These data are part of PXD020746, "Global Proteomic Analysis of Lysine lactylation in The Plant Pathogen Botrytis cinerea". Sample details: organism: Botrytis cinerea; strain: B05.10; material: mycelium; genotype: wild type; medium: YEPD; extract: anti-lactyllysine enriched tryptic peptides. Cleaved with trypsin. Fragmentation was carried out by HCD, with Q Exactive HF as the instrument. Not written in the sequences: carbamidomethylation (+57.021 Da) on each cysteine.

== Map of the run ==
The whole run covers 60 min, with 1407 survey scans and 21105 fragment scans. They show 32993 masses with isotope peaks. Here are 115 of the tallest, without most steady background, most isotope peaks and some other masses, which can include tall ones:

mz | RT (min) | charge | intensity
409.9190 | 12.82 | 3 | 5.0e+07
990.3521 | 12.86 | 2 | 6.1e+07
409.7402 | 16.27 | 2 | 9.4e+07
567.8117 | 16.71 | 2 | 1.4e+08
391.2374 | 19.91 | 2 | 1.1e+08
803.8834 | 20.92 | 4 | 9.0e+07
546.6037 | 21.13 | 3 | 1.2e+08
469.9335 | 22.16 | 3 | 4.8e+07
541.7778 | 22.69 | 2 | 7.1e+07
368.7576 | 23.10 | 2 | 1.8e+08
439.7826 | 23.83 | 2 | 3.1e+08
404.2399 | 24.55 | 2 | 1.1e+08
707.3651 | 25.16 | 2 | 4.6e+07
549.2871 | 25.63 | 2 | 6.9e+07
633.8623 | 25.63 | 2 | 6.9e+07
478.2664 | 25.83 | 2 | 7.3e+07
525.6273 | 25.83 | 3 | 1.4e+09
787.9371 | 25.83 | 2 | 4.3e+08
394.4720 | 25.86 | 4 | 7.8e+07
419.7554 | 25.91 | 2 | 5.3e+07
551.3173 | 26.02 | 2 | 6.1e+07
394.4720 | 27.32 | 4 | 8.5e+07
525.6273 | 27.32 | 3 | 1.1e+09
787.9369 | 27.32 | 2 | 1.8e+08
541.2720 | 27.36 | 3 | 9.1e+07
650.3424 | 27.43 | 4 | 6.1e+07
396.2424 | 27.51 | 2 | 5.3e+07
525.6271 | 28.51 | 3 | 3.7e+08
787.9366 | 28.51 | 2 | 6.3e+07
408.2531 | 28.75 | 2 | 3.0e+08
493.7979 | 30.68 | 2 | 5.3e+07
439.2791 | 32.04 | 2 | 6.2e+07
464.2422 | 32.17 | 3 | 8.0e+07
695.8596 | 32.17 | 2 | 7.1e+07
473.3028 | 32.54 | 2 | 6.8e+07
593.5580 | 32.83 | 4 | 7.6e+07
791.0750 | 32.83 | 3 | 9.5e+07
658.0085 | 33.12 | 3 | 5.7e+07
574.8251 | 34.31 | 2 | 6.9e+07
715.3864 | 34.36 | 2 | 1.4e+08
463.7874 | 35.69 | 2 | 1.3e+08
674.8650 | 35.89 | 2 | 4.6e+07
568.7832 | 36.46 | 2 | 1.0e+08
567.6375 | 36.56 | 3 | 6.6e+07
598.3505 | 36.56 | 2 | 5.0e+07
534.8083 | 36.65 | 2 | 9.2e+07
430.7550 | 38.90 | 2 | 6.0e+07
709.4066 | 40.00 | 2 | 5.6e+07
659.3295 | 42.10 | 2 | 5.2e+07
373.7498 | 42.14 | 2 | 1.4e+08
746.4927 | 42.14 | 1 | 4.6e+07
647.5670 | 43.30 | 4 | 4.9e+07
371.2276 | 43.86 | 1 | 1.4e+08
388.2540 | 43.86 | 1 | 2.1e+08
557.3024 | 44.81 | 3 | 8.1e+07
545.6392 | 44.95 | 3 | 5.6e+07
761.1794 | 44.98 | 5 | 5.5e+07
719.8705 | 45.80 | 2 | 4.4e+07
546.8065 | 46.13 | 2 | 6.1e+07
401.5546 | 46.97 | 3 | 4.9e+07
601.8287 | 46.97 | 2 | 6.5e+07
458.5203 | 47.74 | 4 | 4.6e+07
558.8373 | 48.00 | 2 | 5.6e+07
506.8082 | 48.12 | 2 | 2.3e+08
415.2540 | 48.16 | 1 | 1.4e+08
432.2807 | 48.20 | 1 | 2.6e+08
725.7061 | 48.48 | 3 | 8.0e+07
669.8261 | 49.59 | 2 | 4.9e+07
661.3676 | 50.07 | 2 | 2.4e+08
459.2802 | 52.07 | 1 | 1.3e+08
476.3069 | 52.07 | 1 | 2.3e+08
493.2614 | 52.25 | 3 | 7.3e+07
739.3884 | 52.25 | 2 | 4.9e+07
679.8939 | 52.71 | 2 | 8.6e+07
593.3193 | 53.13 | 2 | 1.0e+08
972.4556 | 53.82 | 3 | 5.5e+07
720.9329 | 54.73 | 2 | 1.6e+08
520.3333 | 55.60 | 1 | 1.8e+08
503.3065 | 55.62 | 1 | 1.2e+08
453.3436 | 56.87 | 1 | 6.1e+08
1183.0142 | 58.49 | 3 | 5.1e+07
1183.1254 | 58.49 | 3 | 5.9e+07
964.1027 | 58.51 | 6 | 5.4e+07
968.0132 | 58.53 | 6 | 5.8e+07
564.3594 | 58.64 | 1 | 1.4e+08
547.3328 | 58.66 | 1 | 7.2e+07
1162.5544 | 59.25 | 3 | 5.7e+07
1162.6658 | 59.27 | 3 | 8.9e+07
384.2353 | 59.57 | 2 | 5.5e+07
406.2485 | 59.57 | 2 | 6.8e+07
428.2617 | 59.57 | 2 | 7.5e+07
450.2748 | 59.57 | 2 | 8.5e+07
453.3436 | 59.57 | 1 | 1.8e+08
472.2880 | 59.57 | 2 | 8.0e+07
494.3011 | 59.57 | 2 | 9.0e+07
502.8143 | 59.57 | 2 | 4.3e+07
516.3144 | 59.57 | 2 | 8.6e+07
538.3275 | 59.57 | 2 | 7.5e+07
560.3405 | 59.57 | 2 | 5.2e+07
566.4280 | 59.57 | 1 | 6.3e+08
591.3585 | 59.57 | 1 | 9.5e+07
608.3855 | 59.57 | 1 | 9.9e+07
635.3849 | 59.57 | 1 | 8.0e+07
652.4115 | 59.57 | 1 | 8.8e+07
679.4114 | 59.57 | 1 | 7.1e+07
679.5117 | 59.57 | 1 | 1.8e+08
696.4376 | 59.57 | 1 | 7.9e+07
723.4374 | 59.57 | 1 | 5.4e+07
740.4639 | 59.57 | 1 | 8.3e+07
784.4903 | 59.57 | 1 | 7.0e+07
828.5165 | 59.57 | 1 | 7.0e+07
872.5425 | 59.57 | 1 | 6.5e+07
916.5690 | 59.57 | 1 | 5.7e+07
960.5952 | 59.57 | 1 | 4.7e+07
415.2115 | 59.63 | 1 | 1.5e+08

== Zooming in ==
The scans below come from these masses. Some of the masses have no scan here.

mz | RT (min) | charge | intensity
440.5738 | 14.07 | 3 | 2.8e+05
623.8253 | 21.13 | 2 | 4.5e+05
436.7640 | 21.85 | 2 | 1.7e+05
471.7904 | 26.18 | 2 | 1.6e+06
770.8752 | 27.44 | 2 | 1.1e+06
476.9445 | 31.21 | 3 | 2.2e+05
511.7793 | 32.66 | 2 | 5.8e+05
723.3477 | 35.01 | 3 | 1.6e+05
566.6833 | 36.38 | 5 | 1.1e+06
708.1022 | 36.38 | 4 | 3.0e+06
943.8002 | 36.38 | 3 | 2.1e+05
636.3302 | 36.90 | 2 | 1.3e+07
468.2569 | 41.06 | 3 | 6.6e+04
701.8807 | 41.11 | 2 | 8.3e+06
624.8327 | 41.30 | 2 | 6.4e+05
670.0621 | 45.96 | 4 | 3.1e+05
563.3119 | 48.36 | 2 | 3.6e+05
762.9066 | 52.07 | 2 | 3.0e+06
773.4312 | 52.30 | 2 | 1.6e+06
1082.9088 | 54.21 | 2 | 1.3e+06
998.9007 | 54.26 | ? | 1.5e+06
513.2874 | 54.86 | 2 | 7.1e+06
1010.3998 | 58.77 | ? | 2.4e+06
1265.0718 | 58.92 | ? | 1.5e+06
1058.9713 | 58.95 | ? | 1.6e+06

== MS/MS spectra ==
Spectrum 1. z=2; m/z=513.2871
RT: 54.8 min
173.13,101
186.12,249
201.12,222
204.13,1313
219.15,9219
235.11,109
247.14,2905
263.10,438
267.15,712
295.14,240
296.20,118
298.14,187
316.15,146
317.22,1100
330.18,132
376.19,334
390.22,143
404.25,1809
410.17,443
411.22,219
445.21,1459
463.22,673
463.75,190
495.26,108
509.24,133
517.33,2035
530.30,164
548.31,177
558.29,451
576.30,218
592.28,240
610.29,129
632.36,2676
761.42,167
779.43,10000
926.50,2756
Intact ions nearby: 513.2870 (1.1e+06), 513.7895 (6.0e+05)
Possible identities:
1) VFFDISIGK	99%
Peak labels: y7 = 779.43 | a2 = 219.15 | b2 = 247.14 | y8 = 926.50 | y6 = 632.36 | y5 = 517.33 | y4 = 404.25 | y2 = 204.13 | y3 = 317.22 | internal FF-CO = 267.15 | internal FDIS = 463.22 | internal FFD = 410.17 | internal FD = 263.10 | internal FDI = 376.19 | y2-H2O = 186.12 | internal FF = 295.14 | internal IS = 201.12 | y8^2+ = 463.75 | internal DIS-H2O = 298.14 | y7-H2O = 761.42 | internal DIS = 316.15 | y7^2+ = 390.22 | b4 = 509.24 | internal FD-CO = 235.11 | internal IS-CO = 173.13

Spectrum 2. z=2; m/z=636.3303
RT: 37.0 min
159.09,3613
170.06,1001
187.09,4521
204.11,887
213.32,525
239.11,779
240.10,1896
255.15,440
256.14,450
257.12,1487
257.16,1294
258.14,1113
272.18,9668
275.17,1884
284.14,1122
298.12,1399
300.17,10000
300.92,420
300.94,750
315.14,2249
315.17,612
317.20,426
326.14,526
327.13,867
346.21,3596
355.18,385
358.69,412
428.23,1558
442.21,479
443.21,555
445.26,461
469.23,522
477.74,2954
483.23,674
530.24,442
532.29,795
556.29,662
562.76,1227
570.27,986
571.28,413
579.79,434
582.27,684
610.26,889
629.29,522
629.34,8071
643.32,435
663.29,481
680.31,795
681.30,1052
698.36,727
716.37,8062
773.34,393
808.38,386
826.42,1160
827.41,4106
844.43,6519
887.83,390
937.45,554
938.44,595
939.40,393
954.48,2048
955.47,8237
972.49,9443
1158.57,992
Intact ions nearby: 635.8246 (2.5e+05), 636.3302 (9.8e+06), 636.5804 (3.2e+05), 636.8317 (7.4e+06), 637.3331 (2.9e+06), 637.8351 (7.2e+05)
Possible identities:
1) LWQQSPWAQK	99%
Peak labels: b2 = 300.17 | a2 = 272.18 | y8 = 972.49 | y8-NH3 = 955.47 | y5 = 629.34 | y6 = 716.37 | y7 = 844.43 | y7-NH3 = 827.41 | immonium W = 159.09 | y3 = 346.21 | y8-H2O^2+ = 477.74 | internal WQ = 315.14 | y8-H2O = 954.48 | y2 = 275.17 | b3 = 428.23 | internal QQ = 257.12 | y2-H2O = 257.16 | y7-H2O = 826.42 | internal PW = 284.14 | y2-NH3 = 258.14 | y9 = 1158.57 | y4 = 532.29 | y6-H2O = 698.36 | internal PWAQ = 483.23 | b4 = 556.29 | y5^2+ = 315.17 | internal WQQ = 443.21 | internal SPWA = 442.21 | internal PW-CO = 256.14 | internal WQQS = 530.24 | b5 = 643.32 | y9^2+ = 579.79 | y9-NH3^2+ = 571.28 | y6^2+ = 358.69 | internal PWA = 355.18

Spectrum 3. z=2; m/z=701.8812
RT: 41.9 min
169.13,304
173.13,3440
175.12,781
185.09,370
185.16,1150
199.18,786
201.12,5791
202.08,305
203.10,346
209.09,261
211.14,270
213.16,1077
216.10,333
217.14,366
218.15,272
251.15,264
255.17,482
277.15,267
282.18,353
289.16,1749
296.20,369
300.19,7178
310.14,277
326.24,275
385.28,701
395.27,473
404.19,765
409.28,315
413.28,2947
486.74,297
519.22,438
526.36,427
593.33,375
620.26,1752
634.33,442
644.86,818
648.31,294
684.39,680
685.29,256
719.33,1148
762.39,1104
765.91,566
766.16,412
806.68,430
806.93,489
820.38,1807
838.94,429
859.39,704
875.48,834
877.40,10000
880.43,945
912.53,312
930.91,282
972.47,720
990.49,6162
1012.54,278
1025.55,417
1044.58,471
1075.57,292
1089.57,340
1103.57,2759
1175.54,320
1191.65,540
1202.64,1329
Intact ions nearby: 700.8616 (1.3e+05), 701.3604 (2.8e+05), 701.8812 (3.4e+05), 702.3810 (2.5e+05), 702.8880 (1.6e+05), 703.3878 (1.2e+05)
Possible identities:
1) TVVIIGTVTDDNR	99%
Peak labels: y8 = 877.40 | b3 = 300.19 | y9 = 990.49 | b2 = 201.12 | a2 = 173.13 | b4 = 413.28 | y10 = 1103.57 | y7 = 820.38 | y5 = 620.26 | y2 = 289.16 | y11 = 1202.64 | internal VI-CO = 185.16 | y6 = 719.33 | internal VI = 213.16 | y1 = 175.12 | y3 = 404.19 | y9-H2O = 972.47 | y8-H2O = 859.39 | a4 = 385.28 | b4-H2O = 395.27 | y4 = 519.22 | b5 = 526.36 | b3-H2O = 282.18 | y9-H2O^2+ = 486.74 | internal VII = 326.24

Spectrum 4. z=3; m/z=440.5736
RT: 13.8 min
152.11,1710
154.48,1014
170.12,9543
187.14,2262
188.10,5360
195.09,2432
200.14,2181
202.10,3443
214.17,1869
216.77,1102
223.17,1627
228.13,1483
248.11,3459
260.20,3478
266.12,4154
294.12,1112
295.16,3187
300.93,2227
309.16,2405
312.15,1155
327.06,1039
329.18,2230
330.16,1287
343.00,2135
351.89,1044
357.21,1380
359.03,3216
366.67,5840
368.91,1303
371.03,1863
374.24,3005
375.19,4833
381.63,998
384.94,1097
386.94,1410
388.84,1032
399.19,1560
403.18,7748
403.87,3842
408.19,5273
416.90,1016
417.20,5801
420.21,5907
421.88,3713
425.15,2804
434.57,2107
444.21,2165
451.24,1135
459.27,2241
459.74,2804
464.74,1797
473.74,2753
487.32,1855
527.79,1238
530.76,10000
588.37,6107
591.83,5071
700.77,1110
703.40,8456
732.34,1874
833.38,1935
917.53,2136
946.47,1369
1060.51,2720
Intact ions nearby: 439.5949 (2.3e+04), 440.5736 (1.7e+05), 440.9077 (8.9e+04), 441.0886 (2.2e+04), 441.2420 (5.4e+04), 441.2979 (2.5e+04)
Possible identities:
1) HGAHK[hydroxyisobutyryl]DTINIK	90%
Peak labels: b9^2+ = 530.76 | y6 = 703.40 | b4 = 403.18 | y5 = 588.37 | b6^2+ = 366.67 | b7^2+ = 417.20 | b7-H2O^2+ = 408.19 | y10^2+ = 591.83 | a4 = 375.19 | b3 = 266.12 | y2 = 260.20 | b3-H2O = 248.11 | b4^2+ = 202.10 | y3 = 374.24 | b8^2+ = 473.74 | b9 = 1060.51 | b2 = 195.09 | b5^2+ = 309.16 | y7^2+ = 459.27 | internal TIN = 329.18 | internal IN-CO = 200.14 | internal DTIN = 444.21 | y7 = 917.53 | p-H2O^3+ = 434.57 | b7 = 833.38 | b6 = 732.34 | y4 = 487.32 | b8-H2O^2+ = 464.74 | internal IN = 228.13 | y3-NH3 = 357.21 | b8 = 946.47 | internal K[hydroxyisobutyryl]D = 330.16 | y8^2+ = 527.79

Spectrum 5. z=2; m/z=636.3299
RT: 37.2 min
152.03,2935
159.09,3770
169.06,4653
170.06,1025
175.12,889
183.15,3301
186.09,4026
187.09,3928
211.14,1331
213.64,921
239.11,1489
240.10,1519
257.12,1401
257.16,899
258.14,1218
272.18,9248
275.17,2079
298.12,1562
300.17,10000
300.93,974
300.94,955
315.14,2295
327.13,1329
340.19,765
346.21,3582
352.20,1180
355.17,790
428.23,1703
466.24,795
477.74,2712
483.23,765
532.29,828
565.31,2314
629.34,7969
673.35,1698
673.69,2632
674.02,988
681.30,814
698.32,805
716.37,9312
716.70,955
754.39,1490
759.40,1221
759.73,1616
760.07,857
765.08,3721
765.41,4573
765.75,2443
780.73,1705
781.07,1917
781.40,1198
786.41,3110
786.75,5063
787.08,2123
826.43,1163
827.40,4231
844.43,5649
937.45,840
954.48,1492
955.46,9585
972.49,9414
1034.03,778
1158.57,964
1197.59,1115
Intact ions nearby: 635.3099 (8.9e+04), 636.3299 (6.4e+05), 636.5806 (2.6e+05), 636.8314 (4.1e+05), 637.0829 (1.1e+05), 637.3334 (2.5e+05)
Same precursor as scan 2 and at about the same time. The peaks in common include scan 2's y2, y3, y4, y5, y6, y7, y8 and y9.
Possible identities:
1) LWQQSPWAQK	99%
Peak labels: b2 = 300.17 | y8-NH3 = 955.46 | y8 = 972.49 | y6 = 716.37 | a2 = 272.18 | y5 = 629.34 | y7 = 844.43 | y7-NH3 = 827.40 | immonium W = 159.09 | y3 = 346.21 | y8-H2O^2+ = 477.74 | internal WQ = 315.14 | y2 = 275.17 | b3 = 428.23 | y8-H2O = 954.48 | internal QQ = 257.12 | y2-NH3 = 258.14 | y7-H2O = 826.43 | y9 = 1158.57 | y2-H2O = 257.16 | y4 = 532.29 | internal PWA = 355.17 | internal PWAQ = 483.23

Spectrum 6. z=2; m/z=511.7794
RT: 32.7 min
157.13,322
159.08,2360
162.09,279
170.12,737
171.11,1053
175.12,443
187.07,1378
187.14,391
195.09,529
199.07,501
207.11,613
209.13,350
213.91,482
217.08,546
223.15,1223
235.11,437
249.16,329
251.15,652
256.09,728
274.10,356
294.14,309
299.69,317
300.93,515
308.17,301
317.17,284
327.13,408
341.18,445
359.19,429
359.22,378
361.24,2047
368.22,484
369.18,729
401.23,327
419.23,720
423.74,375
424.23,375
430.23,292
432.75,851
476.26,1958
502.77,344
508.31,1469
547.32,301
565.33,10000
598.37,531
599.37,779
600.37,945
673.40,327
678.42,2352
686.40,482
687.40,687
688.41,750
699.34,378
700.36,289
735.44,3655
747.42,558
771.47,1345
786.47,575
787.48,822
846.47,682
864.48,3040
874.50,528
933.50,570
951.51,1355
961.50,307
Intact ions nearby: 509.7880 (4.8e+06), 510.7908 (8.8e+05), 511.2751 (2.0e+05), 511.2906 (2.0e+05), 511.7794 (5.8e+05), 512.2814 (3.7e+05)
Possible identities:
1) ASEGLGFK[hydroxyisobutyryl]K	50%
2) ASEGLGFKK[hydroxyisobutyryl]	40%
Peak labels, assuming the first: y4 = 565.33 | y6 = 735.44 | y7 = 864.48 | b2 = 159.08 | y5 = 678.42 | y2 = 361.24 | y8^2+ = 476.26 | y3 = 508.31 | internal EG = 187.07 | y8 = 951.51 | internal GL = 171.11 | y7^2+ = 432.75 | internal SEG-H2O = 256.09 | internal GFK[hydroxyisobutyryl] = 419.23 | y7-H2O = 846.47 | y8-H2O = 933.50 | internal SE = 217.08 | internal SE-H2O = 199.07 | y6^2+ = 368.22 | b4-H2O = 327.13 | y7-H2O^2+ = 423.74 | y7-NH3^2+ = 424.23 | internal SEG = 274.10 | p-H2O^2+ = 502.77 | y4-H2O = 547.32

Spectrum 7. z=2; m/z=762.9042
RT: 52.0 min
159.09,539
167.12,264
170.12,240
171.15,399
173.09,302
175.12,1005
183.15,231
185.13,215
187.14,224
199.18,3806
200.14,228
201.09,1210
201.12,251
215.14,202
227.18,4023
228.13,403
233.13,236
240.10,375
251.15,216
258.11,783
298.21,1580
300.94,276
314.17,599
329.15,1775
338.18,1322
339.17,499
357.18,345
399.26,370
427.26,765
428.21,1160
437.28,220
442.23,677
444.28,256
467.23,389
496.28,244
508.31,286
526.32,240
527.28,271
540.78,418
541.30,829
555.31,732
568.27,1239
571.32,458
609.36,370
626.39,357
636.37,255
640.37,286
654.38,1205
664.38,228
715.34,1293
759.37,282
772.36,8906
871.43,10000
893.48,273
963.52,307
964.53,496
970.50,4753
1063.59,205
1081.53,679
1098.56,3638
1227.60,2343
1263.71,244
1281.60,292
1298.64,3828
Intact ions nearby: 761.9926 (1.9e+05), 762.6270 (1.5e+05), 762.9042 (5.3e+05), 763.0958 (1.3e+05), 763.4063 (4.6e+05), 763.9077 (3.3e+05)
Possible identities:
1) LLAEQVVGFTEYR	99%
Peak labels: y7 = 871.43 | y6 = 772.36 | y8 = 970.50 | b2 = 227.18 | y11 = 1298.64 | a2 = 199.18 | y9 = 1098.56 | y10 = 1227.60 | internal AEQ = 329.15 | b3 = 298.21 | y2 = 338.18 | y5 = 715.34 | y4 = 568.27 | internal AE = 201.09 | b6 = 654.38 | internal AEQV = 428.21 | y1 = 175.12 | internal EQ = 258.11 | b4 = 427.26 | b5 = 555.31 | y9-NH3 = 1081.53 | internal LAEQ = 442.23 | internal LAE = 314.17 | internal EQV-H2O = 339.17 | y9-H2O^2+ = 540.78 | internal QV = 228.13 | y3 = 467.23 | internal EQ-H2O = 240.10 | a4 = 399.26 | a6 = 626.39 | internal EQV = 357.18 | internal AE-CO = 173.09 | y11-NH3 = 1281.60 | b6-H2O = 636.37 | internal QV-CO = 200.14 | internal LA = 185.13

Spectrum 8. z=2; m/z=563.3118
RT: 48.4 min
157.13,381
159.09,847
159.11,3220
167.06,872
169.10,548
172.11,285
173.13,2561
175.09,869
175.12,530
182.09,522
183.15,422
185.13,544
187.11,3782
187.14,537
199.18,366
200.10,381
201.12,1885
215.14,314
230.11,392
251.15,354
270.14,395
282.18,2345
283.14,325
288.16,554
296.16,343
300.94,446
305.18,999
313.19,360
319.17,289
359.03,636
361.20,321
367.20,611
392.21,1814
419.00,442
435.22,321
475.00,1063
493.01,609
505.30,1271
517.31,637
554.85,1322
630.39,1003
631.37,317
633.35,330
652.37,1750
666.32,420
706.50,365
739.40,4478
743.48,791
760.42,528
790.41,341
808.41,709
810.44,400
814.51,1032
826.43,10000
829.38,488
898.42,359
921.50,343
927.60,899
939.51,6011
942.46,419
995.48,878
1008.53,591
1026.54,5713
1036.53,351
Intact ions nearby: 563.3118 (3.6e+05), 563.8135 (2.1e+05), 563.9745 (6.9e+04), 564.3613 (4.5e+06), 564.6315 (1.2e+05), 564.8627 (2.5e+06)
Possible identities:
1) VSLSSFLSSAK	99%
Peak labels: y8 = 826.43 | y9 = 939.51 | y10 = 1026.54 | y7 = 739.40 | b2 = 187.11 | a2 = 159.11 | b3-H2O = 282.18 | y2-NH3 = 201.12 | y4 = 392.21 | y6 = 652.37 | y5 = 505.30 | y3 = 305.18 | y8-H2O = 808.41 | y10-H2O = 1008.53 | y3-NH3 = 288.16 | b2-H2O = 169.10 | y9-H2O = 921.50 | y7-H2O^2+ = 361.20 | internal LSSF = 435.22

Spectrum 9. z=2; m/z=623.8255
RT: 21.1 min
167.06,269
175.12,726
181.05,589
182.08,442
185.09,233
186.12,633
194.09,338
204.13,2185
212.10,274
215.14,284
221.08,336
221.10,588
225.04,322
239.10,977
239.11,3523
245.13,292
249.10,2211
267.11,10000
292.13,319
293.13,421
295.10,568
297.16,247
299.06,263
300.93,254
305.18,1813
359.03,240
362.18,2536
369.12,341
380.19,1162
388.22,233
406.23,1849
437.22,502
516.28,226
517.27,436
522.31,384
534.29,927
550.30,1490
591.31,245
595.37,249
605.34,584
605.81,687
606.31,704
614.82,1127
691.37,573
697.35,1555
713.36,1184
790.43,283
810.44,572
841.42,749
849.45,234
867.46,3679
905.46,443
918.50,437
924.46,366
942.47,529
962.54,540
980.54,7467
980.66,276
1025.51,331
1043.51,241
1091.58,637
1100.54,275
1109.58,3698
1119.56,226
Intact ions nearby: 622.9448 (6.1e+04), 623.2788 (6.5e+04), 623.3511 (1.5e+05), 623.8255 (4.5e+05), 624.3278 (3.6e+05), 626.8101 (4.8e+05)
Possible identities:
1) HELGLYQTTGK	99%
Peak labels: b2 = 267.11 | y9 = 980.54 | y10 = 1109.58 | y8 = 867.46 | a2 = 239.11 | b3-H2O = 362.18 | b2-H2O = 249.10 | y2 = 204.13 | y4 = 406.23 | y3 = 305.18 | y6 = 697.35 | b5 = 550.30 | b6 = 713.36 | b3 = 380.19 | p-H2O^2+ = 614.82 | y5 = 534.29 | b7 = 841.42 | y10-H2O = 1091.58 | y2-H2O = 186.12 | y7 = 810.44 | y9-H2O = 962.54 | b8 = 942.47 | b4 = 437.22 | y5-NH3 = 517.27 | a5 = 522.31 | b8-H2O = 924.46 | b9-H2O = 1025.51 | internal YQ = 292.13 | b10 = 1100.54 | b9 = 1043.51 | y8-H2O = 849.45 | y4-H2O = 388.22 | y5-H2O = 516.28

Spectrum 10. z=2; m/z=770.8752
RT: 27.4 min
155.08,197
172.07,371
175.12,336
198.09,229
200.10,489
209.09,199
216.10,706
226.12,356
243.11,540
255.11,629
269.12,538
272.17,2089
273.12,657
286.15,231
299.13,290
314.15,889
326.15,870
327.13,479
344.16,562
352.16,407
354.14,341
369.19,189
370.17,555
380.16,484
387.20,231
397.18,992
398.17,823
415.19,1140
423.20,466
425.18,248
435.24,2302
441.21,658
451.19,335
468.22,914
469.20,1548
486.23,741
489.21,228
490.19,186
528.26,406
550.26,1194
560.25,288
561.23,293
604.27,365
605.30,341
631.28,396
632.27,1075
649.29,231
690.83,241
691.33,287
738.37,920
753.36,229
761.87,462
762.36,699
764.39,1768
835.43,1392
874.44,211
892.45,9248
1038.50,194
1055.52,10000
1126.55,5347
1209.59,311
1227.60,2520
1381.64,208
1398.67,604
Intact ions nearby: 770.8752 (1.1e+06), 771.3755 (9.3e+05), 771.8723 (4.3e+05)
Possible identities:
1) AAGNTAYGAK[hydroxyisobutyryl]DYPR	90%
Peak labels: y8 = 1055.52 | y7 = 892.45 | y9 = 1126.55 | y10 = 1227.60 | y3 = 435.24 | y2 = 272.17 | y5 = 764.39 | b6-NH3 = 469.20 | y6 = 835.43 | y4 = 550.26 | b5 = 415.19 | b7-NH3 = 632.27 | b5-H2O = 397.18 | b6-H2O = 468.22 | b4 = 314.15 | b5-NH3 = 398.17 | b6 = 486.23 | internal NT = 216.10 | p-NH3^2+ = 762.36 | internal GNT = 273.12 | internal GNT-H2O = 255.11 | y12 = 1398.67 | internal AGNT = 344.16 | internal AGN = 243.11 | b3 = 200.10 | p-H2O^2+ = 761.87 | y8^2+ = 528.26 | b7-H2O = 631.28 | internal GN = 172.07 | y10-H2O^2+ = 605.30 | y1 = 175.12 | y10-H2O = 1209.59 | y12-NH3^2+ = 691.33 | y12-H2O^2+ = 690.83 | a4 = 286.15 | b7 = 649.29 | a5 = 387.20 | internal NT-H2O = 198.09 | y7-H2O = 874.44 | y12-NH3 = 1381.64

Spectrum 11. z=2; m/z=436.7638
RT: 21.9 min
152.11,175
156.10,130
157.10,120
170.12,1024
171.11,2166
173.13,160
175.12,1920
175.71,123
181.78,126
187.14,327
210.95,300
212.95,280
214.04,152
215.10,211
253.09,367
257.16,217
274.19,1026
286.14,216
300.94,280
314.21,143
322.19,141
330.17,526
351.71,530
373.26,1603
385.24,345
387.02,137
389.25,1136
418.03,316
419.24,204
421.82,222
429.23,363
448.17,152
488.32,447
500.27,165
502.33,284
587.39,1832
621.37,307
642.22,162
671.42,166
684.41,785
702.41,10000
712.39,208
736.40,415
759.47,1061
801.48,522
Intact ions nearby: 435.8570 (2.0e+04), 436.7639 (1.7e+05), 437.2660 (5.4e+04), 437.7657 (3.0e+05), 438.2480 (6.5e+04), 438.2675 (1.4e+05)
Possible identities:
1) AVDK[hydroxyisobutyryl]VVR	90%
Peak labels: y5 = 702.41 | b2 = 171.11 | y1 = 175.12 | y4 = 587.39 | y3 = 373.26 | y2 = 274.19 | y5-H2O = 684.41 | y5^2+ = 351.71 | internal DK[hydroxyisobutyryl] = 330.17 | y6 = 801.48 | internal VDK[hydroxyisobutyryl] = 429.23 | y2-NH3 = 257.16 | b3 = 286.14 | internal VD = 215.10 | b4 = 500.27 | internal K[hydroxyisobutyryl]V = 314.21

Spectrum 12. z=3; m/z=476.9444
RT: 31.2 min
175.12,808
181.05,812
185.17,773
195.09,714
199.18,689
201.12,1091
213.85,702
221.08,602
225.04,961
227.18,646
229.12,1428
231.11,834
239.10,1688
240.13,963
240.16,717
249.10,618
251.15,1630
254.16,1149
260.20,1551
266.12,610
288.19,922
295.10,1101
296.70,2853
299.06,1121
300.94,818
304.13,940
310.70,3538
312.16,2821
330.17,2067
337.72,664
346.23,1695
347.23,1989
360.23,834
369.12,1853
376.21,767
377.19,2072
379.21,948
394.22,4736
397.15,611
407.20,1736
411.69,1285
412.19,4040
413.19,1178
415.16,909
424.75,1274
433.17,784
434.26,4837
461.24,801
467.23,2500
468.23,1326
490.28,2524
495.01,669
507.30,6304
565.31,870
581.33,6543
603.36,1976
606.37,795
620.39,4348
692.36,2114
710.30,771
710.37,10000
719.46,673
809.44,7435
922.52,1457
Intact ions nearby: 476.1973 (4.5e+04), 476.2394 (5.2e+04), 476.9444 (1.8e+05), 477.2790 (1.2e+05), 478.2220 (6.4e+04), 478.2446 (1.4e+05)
Possible identities:
1) KQHLLVEFSSLK	98%
Peak labels: y6 = 710.37 | y7 = 809.44 | y5 = 581.33 | b4 = 507.30 | y4 = 434.26 | b3 = 394.22 | b5 = 620.39 | b5^2+ = 310.70 | b4-NH3 = 490.28 | y6-H2O = 692.36 | b3-NH3 = 377.19 | y3 = 347.23 | b5-NH3 = 603.36 | internal HL = 251.15 | y2 = 260.20 | y8 = 922.52 | internal VE = 229.12 | b7^2+ = 424.75 | b4^2+ = 254.16 | internal SL = 201.12 | b2-NH3 = 240.13 | internal QHL = 379.21 | b6^2+ = 360.23 | b3-H2O = 376.21 | internal LL-CO = 199.18 | b6 = 719.46 | internal LL = 227.18 | internal QH = 266.12

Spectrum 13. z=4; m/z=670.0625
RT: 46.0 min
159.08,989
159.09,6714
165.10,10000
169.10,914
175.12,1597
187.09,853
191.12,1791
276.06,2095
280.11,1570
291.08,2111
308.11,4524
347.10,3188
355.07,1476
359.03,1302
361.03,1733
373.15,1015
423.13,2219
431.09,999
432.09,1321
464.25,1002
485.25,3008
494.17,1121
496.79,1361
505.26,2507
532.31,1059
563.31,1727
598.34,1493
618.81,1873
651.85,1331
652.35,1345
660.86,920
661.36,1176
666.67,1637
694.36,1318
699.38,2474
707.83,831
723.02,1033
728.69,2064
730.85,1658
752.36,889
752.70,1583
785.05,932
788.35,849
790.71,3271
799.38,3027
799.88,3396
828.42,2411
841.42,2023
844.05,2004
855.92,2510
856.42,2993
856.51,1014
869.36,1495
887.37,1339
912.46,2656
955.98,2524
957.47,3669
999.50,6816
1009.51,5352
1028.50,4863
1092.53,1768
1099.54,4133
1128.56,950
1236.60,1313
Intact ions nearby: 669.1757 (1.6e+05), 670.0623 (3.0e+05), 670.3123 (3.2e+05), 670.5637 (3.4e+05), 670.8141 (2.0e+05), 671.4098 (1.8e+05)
Possible identities:
1) FCDAWSSILHSHHAAEETIYFR	99%
Peak labels: y17^2+ = 999.50 | immonium W = 159.09 | y8 = 1028.50 | b2 = 308.11 | y9 = 1099.54 | y7 = 957.47 | y13^2+ isotope = 799.88 | y20^3+ = 790.71 | internal CDA = 347.10 | y13^2+ = 799.38 | y3 = 485.25 | y14^2+ isotope = 856.42 | y15^2+ = 912.46 | y16^2+ = 955.98 | y14^2+ = 855.92 | y5 = 699.38 | y6 = 828.42 | b3 = 423.13 | internal CD = 276.06 | y18^3+ = 728.69 | y21^3+ = 844.05 | y10^2+ = 618.81 | y18^2+ = 1092.53 | y12^2+ = 730.85 | y17^3+ = 666.67 | y1 = 175.12 | a2 = 280.11 | y4 = 598.34 | y10 = 1236.60 | b4 = 494.17 | internal DAW = 373.15

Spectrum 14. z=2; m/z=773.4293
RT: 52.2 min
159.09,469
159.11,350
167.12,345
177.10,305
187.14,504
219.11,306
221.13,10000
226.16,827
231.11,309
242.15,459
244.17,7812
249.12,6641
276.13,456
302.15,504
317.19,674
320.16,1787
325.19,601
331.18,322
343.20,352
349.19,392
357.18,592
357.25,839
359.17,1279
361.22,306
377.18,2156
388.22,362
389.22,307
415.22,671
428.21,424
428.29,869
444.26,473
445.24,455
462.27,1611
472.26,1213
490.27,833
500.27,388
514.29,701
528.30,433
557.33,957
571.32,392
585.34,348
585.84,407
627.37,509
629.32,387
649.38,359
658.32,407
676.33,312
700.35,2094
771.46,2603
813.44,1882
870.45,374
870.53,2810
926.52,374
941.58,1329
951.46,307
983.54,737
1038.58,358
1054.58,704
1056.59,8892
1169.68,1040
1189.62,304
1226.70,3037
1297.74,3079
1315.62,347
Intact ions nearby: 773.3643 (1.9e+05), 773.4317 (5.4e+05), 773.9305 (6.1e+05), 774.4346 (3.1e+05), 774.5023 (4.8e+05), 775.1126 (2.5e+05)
Possible identities:
1) TFAGLDAVK[hydroxyisobutyryl]EAIPK	90%
Peak labels: a2 = 221.13 | y9 = 1056.59 | y2 = 244.17 | b2 = 249.12 | y12 = 1297.74 | y11 = 1226.70 | y7 = 870.53 | y6 = 771.46 | b4 = 377.18 | b3 = 320.16 | a5 = 462.27 | y8 = 941.58 | b4-H2O = 359.17 | b5-H2O = 472.26 | y10 = 1169.68 | y5 = 557.33 | y4 = 428.29 | y3 = 357.25 | b5 = 490.27 | y2-H2O = 226.16 | internal AVK[hydroxyisobutyryl]E = 514.29 | internal K[hydroxyisobutyryl]EA = 415.22 | internal AGLD = 357.18 | b3-H2O = 302.15 | internal AGL = 242.15 | internal FAG = 276.13 | internal K[hydroxyisobutyryl]EAI = 528.30 | b7-H2O = 658.32 | y10^2+ isotope = 585.84 | a4 = 349.19 | internal DAVK[hydroxyisobutyryl] = 500.27 | y12^2+ = 649.38 | y9-H2O = 1038.58 | y10^2+ = 585.34 | b7 = 676.33 | b2-H2O = 231.11 | internal FAGL = 389.22 | internal FA = 219.11 | b11 = 1189.62

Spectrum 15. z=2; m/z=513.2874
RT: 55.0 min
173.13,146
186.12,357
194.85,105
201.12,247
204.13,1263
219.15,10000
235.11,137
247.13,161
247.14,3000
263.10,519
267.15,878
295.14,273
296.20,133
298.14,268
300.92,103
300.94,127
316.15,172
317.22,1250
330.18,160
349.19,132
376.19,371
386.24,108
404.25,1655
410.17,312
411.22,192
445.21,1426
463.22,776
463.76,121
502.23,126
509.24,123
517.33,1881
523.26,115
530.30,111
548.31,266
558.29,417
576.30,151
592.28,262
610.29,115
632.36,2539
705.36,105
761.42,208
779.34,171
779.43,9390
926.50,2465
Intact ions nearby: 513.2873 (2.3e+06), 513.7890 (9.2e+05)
The same precursor as scan 1 and at about the same time. The peaks in common include scan 1's y2, y3, y4, y5, y6, y7, y8 and y8^2+.
Possible identities:
1) VFFDISIGK	99%
Peak labels: a2 = 219.15 | y7 = 779.43 | b2 = 247.14 | y6 = 632.36 | y8 = 926.50 | y5 = 517.33 | y4 = 404.25 | y2 = 204.13 | y3 = 317.22 | internal FF-CO = 267.15 | internal FDIS = 463.22 | internal FD = 263.10 | internal FDI = 376.19 | y2-H2O = 186.12 | internal FFD = 410.17 | internal FF = 295.14 | internal DIS-H2O = 298.14 | internal IS = 201.12 | y7-H2O = 761.42 | internal DIS = 316.15 | internal IS-CO = 173.13 | internal FD-CO = 235.11 | b4 = 509.24 | y8^2+ = 463.76 | internal FFDI = 523.26 | y4-H2O = 386.24

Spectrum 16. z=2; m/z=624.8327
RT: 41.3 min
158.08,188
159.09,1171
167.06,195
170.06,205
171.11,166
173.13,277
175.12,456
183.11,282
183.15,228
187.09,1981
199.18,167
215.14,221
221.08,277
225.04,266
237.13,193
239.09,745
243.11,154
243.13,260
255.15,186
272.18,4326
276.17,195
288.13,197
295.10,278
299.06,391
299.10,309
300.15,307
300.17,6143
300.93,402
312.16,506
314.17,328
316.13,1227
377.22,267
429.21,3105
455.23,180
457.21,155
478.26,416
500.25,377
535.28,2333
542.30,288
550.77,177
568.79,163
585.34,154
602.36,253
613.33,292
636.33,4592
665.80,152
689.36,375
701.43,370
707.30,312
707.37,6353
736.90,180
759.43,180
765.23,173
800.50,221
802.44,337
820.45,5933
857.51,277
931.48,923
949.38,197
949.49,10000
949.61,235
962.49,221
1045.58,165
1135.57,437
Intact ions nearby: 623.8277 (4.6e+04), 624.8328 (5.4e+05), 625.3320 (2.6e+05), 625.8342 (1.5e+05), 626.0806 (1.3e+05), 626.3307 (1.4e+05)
Possible identities:
1) LWELATGTTTR	99%
Peak labels: y9 = 949.49 | y7 = 707.37 | b2 = 300.17 | y8 = 820.45 | y6 = 636.33 | a2 = 272.18 | b3 = 429.21 | y5 = 535.28 | internal WE = 316.13 | immonium W = 159.09 | y9-H2O = 931.48 | y1 = 175.12 | y10 = 1135.57 | y4 = 478.26 | internal WELA = 500.25 | y7-H2O = 689.36 | y8-H2O = 802.44 | internal ELA = 314.17 | b5 = 613.33 | b4 = 542.30 | y3 = 377.22 | internal EL = 243.13 | internal EL-CO = 215.14 | internal WE-CO = 288.13 | y2 = 276.17 | a5 = 585.34

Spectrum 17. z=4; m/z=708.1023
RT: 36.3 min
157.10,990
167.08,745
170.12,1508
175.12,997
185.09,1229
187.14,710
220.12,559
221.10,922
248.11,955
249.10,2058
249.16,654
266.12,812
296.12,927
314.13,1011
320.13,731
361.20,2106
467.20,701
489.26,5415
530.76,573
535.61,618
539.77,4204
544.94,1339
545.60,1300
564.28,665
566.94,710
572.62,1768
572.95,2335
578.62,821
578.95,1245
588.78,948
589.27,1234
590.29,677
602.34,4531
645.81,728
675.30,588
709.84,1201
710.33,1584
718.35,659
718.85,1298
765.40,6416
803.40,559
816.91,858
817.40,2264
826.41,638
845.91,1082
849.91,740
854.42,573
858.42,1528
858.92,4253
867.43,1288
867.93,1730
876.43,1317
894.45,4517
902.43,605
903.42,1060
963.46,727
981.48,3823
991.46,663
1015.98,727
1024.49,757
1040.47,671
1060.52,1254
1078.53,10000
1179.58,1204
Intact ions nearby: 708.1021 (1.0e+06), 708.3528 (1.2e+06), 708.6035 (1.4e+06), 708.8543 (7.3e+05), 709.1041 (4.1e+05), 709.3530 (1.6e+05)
Possible identities:
1) QHAFAHIDHHLEK[hydroxyisobutyryl]TPSEYIQWR	90%
Peak labels: y8 = 1078.53 | y5 = 765.40 | y3 = 489.26 | y4 = 602.34 | y6 = 894.45 | y8^2+ = 539.77 | y7 = 981.48 | b13-NH3^2+ = 817.40 | y2 = 361.20 | b2-NH3 = 249.10 | b14-NH3^2+ = 867.93 | b12-NH3^2+ = 710.33 | b14^2+ = 876.43 | b12^2+ = 718.85 | b14-H2O^2+ = 867.43 | y8-H2O = 1060.52 | b10-NH3^2+ = 589.27 | internal PS = 185.09 | y9 = 1179.58 | b12-H2O^2+ = 709.84 | b8-NH3 = 903.42 | internal PSE = 314.13 | y1 = 175.12 | internal PS-CO = 157.10 | b2-H2O = 248.11 | b10-H2O^2+ = 588.78 | internal PSE-H2O = 296.12 | b13-H2O^2+ = 816.91 | b2 = 266.12 | b17-NH3^2+ = 1024.49 | internal PS-H2O = 167.08 | b3-NH3 = 320.13 | b11-NH3^2+ = 645.81 | y7-H2O = 963.46 | b4-NH3 = 467.20 | y9^2+ = 590.29 | b9-NH3 = 1040.47 | b8-H2O = 902.43 | b6-NH3 = 675.30 | y8-H2O^2+ = 530.76

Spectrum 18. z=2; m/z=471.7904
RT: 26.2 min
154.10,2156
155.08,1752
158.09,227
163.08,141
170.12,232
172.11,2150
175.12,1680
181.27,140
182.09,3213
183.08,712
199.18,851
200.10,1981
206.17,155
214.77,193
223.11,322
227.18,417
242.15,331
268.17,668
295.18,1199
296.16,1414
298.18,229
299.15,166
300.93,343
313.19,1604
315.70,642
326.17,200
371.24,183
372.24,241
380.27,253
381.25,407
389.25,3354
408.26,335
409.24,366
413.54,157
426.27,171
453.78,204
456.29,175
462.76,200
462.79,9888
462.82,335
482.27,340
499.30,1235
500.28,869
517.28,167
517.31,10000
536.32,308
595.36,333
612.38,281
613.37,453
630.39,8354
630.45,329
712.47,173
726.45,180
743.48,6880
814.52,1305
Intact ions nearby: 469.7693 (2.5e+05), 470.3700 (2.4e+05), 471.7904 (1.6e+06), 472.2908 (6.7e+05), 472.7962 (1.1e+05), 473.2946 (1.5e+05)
Possible identities:
1) QALLQK[hydroxyisobutyryl]R	90%
Peak labels: y3 = 517.31 | p-H2O^2+ = 462.79 | y4 = 630.39 | y5 = 743.48 | y2 = 389.25 | b2-H2O = 182.09 | a2 = 172.11 | b2 = 200.10 | y1 = 175.12 | b3 = 313.19 | b3-NH3 = 296.16 | y6 = 814.52 | y3-H2O = 499.30 | b3-H2O = 295.18 | y3-NH3 = 500.28 | internal LL-CO = 199.18 | b2-NH3 = 183.08 | y4^2+ = 315.70 | y4-NH3 = 613.37 | internal LL = 227.18 | b4-NH3 = 409.24 | b4-H2O = 408.26 | internal LQ = 242.15 | b5-H2O = 536.32 | y4-H2O = 612.38 | y5^2+ = 372.24 | y1-NH3 = 158.09 | y2-H2O = 371.24 | y5-NH3 = 726.45 | internal LQK[hydroxyisobutyryl] = 456.29 | b4 = 426.27

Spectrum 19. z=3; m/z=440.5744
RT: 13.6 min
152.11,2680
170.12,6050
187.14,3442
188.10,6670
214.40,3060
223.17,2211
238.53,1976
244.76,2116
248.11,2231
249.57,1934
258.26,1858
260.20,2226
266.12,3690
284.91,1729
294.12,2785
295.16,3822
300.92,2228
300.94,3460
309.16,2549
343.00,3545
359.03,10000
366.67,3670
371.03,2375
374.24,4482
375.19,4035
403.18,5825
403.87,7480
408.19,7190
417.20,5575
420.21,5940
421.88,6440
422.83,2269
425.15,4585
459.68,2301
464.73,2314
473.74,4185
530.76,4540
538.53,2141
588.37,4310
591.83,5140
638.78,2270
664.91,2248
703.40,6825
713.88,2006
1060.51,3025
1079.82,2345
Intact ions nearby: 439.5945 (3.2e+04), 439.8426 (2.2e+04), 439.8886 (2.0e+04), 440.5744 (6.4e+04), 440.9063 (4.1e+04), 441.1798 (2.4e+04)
The same precursor as scan 4 and at about the same time. Shared peaks include that scan's b8^2+, b9, b9^2+, y2, y3, y5, y6 and y10^2+.
Possible identities:
1) HGAHK[hydroxyisobutyryl]DTINIK	90%
Peak labels: b7-H2O^2+ = 408.19 | y6 = 703.40 | b4 = 403.18 | b7^2+ = 417.20 | y10^2+ = 591.83 | b9^2+ = 530.76 | y3 = 374.24 | y5 = 588.37 | b8^2+ = 473.74 | a4 = 375.19 | b3 = 266.12 | b6^2+ = 366.67 | b9 = 1060.51 | b5^2+ = 309.16 | b8-H2O^2+ = 464.73 | b3-H2O = 248.11 | y2 = 260.20

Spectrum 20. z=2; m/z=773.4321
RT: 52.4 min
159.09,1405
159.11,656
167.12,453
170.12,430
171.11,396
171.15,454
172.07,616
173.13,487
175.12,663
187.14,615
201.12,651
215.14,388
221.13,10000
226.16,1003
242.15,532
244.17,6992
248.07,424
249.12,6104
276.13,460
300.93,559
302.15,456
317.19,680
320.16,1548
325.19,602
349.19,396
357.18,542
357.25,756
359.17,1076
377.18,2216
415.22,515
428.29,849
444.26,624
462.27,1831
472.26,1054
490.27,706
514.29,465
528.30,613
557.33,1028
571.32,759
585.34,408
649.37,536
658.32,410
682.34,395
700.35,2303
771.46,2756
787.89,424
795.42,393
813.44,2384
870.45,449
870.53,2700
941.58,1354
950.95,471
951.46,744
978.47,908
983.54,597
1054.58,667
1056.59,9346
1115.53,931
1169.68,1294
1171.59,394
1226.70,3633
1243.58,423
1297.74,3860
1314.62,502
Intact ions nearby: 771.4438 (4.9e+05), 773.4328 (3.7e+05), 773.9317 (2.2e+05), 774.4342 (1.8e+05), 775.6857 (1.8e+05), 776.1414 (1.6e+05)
Same precursor as scan 14 and at about the same time. The peaks in common include that scan's y7, y8, y9, y10, y10^2+, y11, y12 and y12^2+.
Possible identities:
1) TFAGLDAVK[hydroxyisobutyryl]EAIPK	90%
Peak labels: a2 = 221.13 | y9 = 1056.59 | y2 = 244.17 | b2 = 249.12 | y12 = 1297.74 | y11 = 1226.70 | y6 = 771.46 | y7 = 870.53 | b4 = 377.18 | a5 = 462.27 | b3 = 320.16 | y8 = 941.58 | y10 = 1169.68 | b4-H2O = 359.17 | b5-H2O = 472.26 | y5 = 557.33 | y2-H2O = 226.16 | y4 = 428.29 | y3 = 357.25 | b5 = 490.27 | internal K[hydroxyisobutyryl]EAI = 528.30 | internal AGLD = 357.18 | y12^2+ = 649.37 | internal AGL = 242.15 | internal K[hydroxyisobutyryl]EA = 415.22 | internal AVK[hydroxyisobutyryl]E = 514.29 | internal FAG = 276.13 | b3-H2O = 302.15 | b7-H2O = 658.32 | y10^2+ = 585.34 | a4 = 349.19 | internal GL = 171.11 | b11-H2O = 1171.59

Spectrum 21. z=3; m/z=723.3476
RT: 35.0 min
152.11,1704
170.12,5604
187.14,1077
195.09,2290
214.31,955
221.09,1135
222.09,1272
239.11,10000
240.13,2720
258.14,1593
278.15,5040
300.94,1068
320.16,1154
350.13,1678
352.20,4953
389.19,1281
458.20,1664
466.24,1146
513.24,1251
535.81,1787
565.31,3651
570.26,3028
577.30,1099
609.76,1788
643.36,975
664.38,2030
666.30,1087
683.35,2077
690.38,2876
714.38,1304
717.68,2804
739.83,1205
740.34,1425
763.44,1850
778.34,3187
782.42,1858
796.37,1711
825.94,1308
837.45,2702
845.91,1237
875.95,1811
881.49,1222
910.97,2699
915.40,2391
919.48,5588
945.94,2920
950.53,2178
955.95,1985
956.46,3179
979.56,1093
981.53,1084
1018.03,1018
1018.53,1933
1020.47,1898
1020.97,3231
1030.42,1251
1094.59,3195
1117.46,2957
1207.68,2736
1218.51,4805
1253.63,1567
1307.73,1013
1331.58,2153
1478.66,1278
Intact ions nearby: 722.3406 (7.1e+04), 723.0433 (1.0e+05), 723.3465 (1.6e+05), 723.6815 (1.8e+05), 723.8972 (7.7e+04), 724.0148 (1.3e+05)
Possible identities:
1) KEGYVLFITSDHGNAEEMK	99%
Peak labels: y2 = 278.15 | y11 = 1218.51 | y18^2+ isotope = 1020.97 | y7 = 778.34 | y17^2+ isotope = 956.46 | y10 = 1117.46 | b17^2+ = 945.94 | b6 = 690.38 | p-NH3^3+ = 717.68 | b2-H2O = 240.13 | b7 = 837.45 | y8 = 915.40 | b8 = 950.53 | y12 = 1331.58 | y17^2+ = 955.95 | y18^2+ = 1020.47 | y11^2+ = 609.76 | y14^2+ = 796.37 | internal EGY = 350.13 | y8^2+ = 458.20 | b2 = 258.14 | b11 = 1253.63 | y13^2+ isotope = 740.34 | y3-H2O = 389.19 | y13 = 1478.66 | y9 = 1030.42 | y15^2+ = 845.91 | y13^2+ = 739.83 | internal GYV = 320.16 | b5 = 577.30 | y12^2+ = 666.30

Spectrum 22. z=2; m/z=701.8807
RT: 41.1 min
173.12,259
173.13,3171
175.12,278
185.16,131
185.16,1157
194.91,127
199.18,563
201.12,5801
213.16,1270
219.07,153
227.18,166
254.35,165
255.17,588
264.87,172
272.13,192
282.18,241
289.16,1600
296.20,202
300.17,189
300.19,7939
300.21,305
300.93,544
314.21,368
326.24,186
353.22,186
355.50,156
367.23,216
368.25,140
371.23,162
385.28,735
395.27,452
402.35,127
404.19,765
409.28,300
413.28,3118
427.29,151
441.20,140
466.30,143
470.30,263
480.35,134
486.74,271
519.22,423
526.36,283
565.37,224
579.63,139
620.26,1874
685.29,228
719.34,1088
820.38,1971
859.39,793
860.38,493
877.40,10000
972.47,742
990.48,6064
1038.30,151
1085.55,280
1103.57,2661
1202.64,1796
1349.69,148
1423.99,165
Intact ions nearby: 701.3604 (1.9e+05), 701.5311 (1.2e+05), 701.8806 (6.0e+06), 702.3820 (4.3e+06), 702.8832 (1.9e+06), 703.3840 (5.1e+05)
Same precursor as scan 3. Shared peaks include scan 3's y4, y5, y6, y7, y8, y9, y10 and y11.
Possible identities:
1) TVVIIGTVTDDNR	99%
Peak labels: y8 = 877.40 | b3 = 300.19 | y9 = 990.48 | b2 = 201.12 | a2 = 173.13 | b4 = 413.28 | y10 = 1103.57 | y7 = 820.38 | y5 = 620.26 | y11 = 1202.64 | y2 = 289.16 | internal VI = 213.16 | internal VI-CO = 185.16 | y6 = 719.34 | y8-H2O = 859.39 | y3 = 404.19 | y9-H2O = 972.47 | a4 = 385.28 | internal II-CO = 199.18 | b4-H2O = 395.27 | y4 = 519.22 | b5 = 526.36 | y1 = 175.12 | y9-H2O^2+ = 486.74 | b3-H2O = 282.18 | b6-H2O = 565.37 | y2-NH3 = 272.13 | internal VII = 326.24 | internal II = 227.18 | internal IGTV = 371.23

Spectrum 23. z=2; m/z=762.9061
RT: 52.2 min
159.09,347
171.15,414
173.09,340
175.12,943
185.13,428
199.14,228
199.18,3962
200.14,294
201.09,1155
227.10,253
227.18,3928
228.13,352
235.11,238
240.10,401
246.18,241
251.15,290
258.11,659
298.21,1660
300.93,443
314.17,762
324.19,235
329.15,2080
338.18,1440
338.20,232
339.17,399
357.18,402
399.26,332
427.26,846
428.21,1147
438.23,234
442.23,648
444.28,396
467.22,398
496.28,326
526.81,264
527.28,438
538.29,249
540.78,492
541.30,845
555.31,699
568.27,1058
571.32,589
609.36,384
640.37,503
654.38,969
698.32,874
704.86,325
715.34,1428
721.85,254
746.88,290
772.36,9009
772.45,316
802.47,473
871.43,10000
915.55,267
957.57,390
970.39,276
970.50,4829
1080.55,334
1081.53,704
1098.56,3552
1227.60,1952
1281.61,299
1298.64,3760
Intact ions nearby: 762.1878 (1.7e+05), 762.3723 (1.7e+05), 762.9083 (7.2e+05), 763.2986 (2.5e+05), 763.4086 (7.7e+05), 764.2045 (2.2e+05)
The same precursor as scan 7 and at about the same time. The peaks in common include scan 7's y4, y5, y6, y7, y8, y9, y10 and y11.
Possible identities:
1) LLAEQVVGFTEYR	99%
Peak labels: y7 = 871.43 | y6 = 772.36 | y8 = 970.50 | a2 = 199.18 | b2 = 227.18 | y11 = 1298.64 | y9 = 1098.56 | internal AEQ = 329.15 | y10 = 1227.60 | b3 = 298.21 | y2 = 338.18 | y5 = 715.34 | internal AE = 201.09 | internal AEQV = 428.21 | y4 = 568.27 | b6 = 654.38 | y1 = 175.12 | b4 = 427.26 | internal LAE = 314.17 | y9-NH3 = 1081.53 | b5 = 555.31 | internal EQ = 258.11 | internal LAEQ = 442.23 | y9-H2O^2+ = 540.78 | internal LA = 185.13 | internal VV-CO = 171.15 | internal EQV = 357.18 | internal EQ-H2O = 240.10 | internal EQV-H2O = 339.17 | y3 = 467.22 | internal QV = 228.13 | internal AE-CO = 173.09 | y9-H2O = 1080.55 | a4 = 399.26 | y11-NH3 = 1281.61 | internal QV-CO = 200.14 | b5-NH3 = 538.29 | internal VV = 199.14

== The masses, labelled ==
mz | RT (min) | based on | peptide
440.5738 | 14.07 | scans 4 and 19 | HGAHK[hydroxyisobutyryl]DTINIK
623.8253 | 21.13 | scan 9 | HELGLYQTTGK
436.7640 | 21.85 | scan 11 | AVDK[hydroxyisobutyryl]VVR
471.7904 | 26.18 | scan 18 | QALLQK[hydroxyisobutyryl]R
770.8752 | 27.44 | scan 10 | AAGNTAYGAK[hydroxyisobutyryl]DYPR
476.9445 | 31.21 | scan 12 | KQHLLVEFSSLK
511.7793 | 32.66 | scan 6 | ASEGLGFK[hydroxyisobutyryl]K (site uncertain)
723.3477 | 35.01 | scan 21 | KEGYVLFITSDHGNAEEMK
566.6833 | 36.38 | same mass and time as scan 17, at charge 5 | QHAFAHIDHHLEK[hydroxyisobutyryl]TPSEYIQWR
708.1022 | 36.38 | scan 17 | QHAFAHIDHHLEK[hydroxyisobutyryl]TPSEYIQWR
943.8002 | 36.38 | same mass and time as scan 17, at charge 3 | QHAFAHIDHHLEK[hydroxyisobutyryl]TPSEYIQWR
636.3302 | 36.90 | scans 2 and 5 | LWQQSPWAQK
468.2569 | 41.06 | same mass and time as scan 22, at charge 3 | TVVIIGTVTDDNR
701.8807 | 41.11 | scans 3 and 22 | TVVIIGTVTDDNR
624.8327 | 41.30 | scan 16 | LWELATGTTTR
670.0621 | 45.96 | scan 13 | FCDAWSSILHSHHAAEETIYFR
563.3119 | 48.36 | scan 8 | VSLSSFLSSAK
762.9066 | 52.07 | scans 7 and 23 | LLAEQVVGFTEYR
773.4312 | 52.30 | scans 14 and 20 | TFAGLDAVK[hydroxyisobutyryl]EAIPK
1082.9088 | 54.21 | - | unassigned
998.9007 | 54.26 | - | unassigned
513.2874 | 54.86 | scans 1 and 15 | VFFDISIGK
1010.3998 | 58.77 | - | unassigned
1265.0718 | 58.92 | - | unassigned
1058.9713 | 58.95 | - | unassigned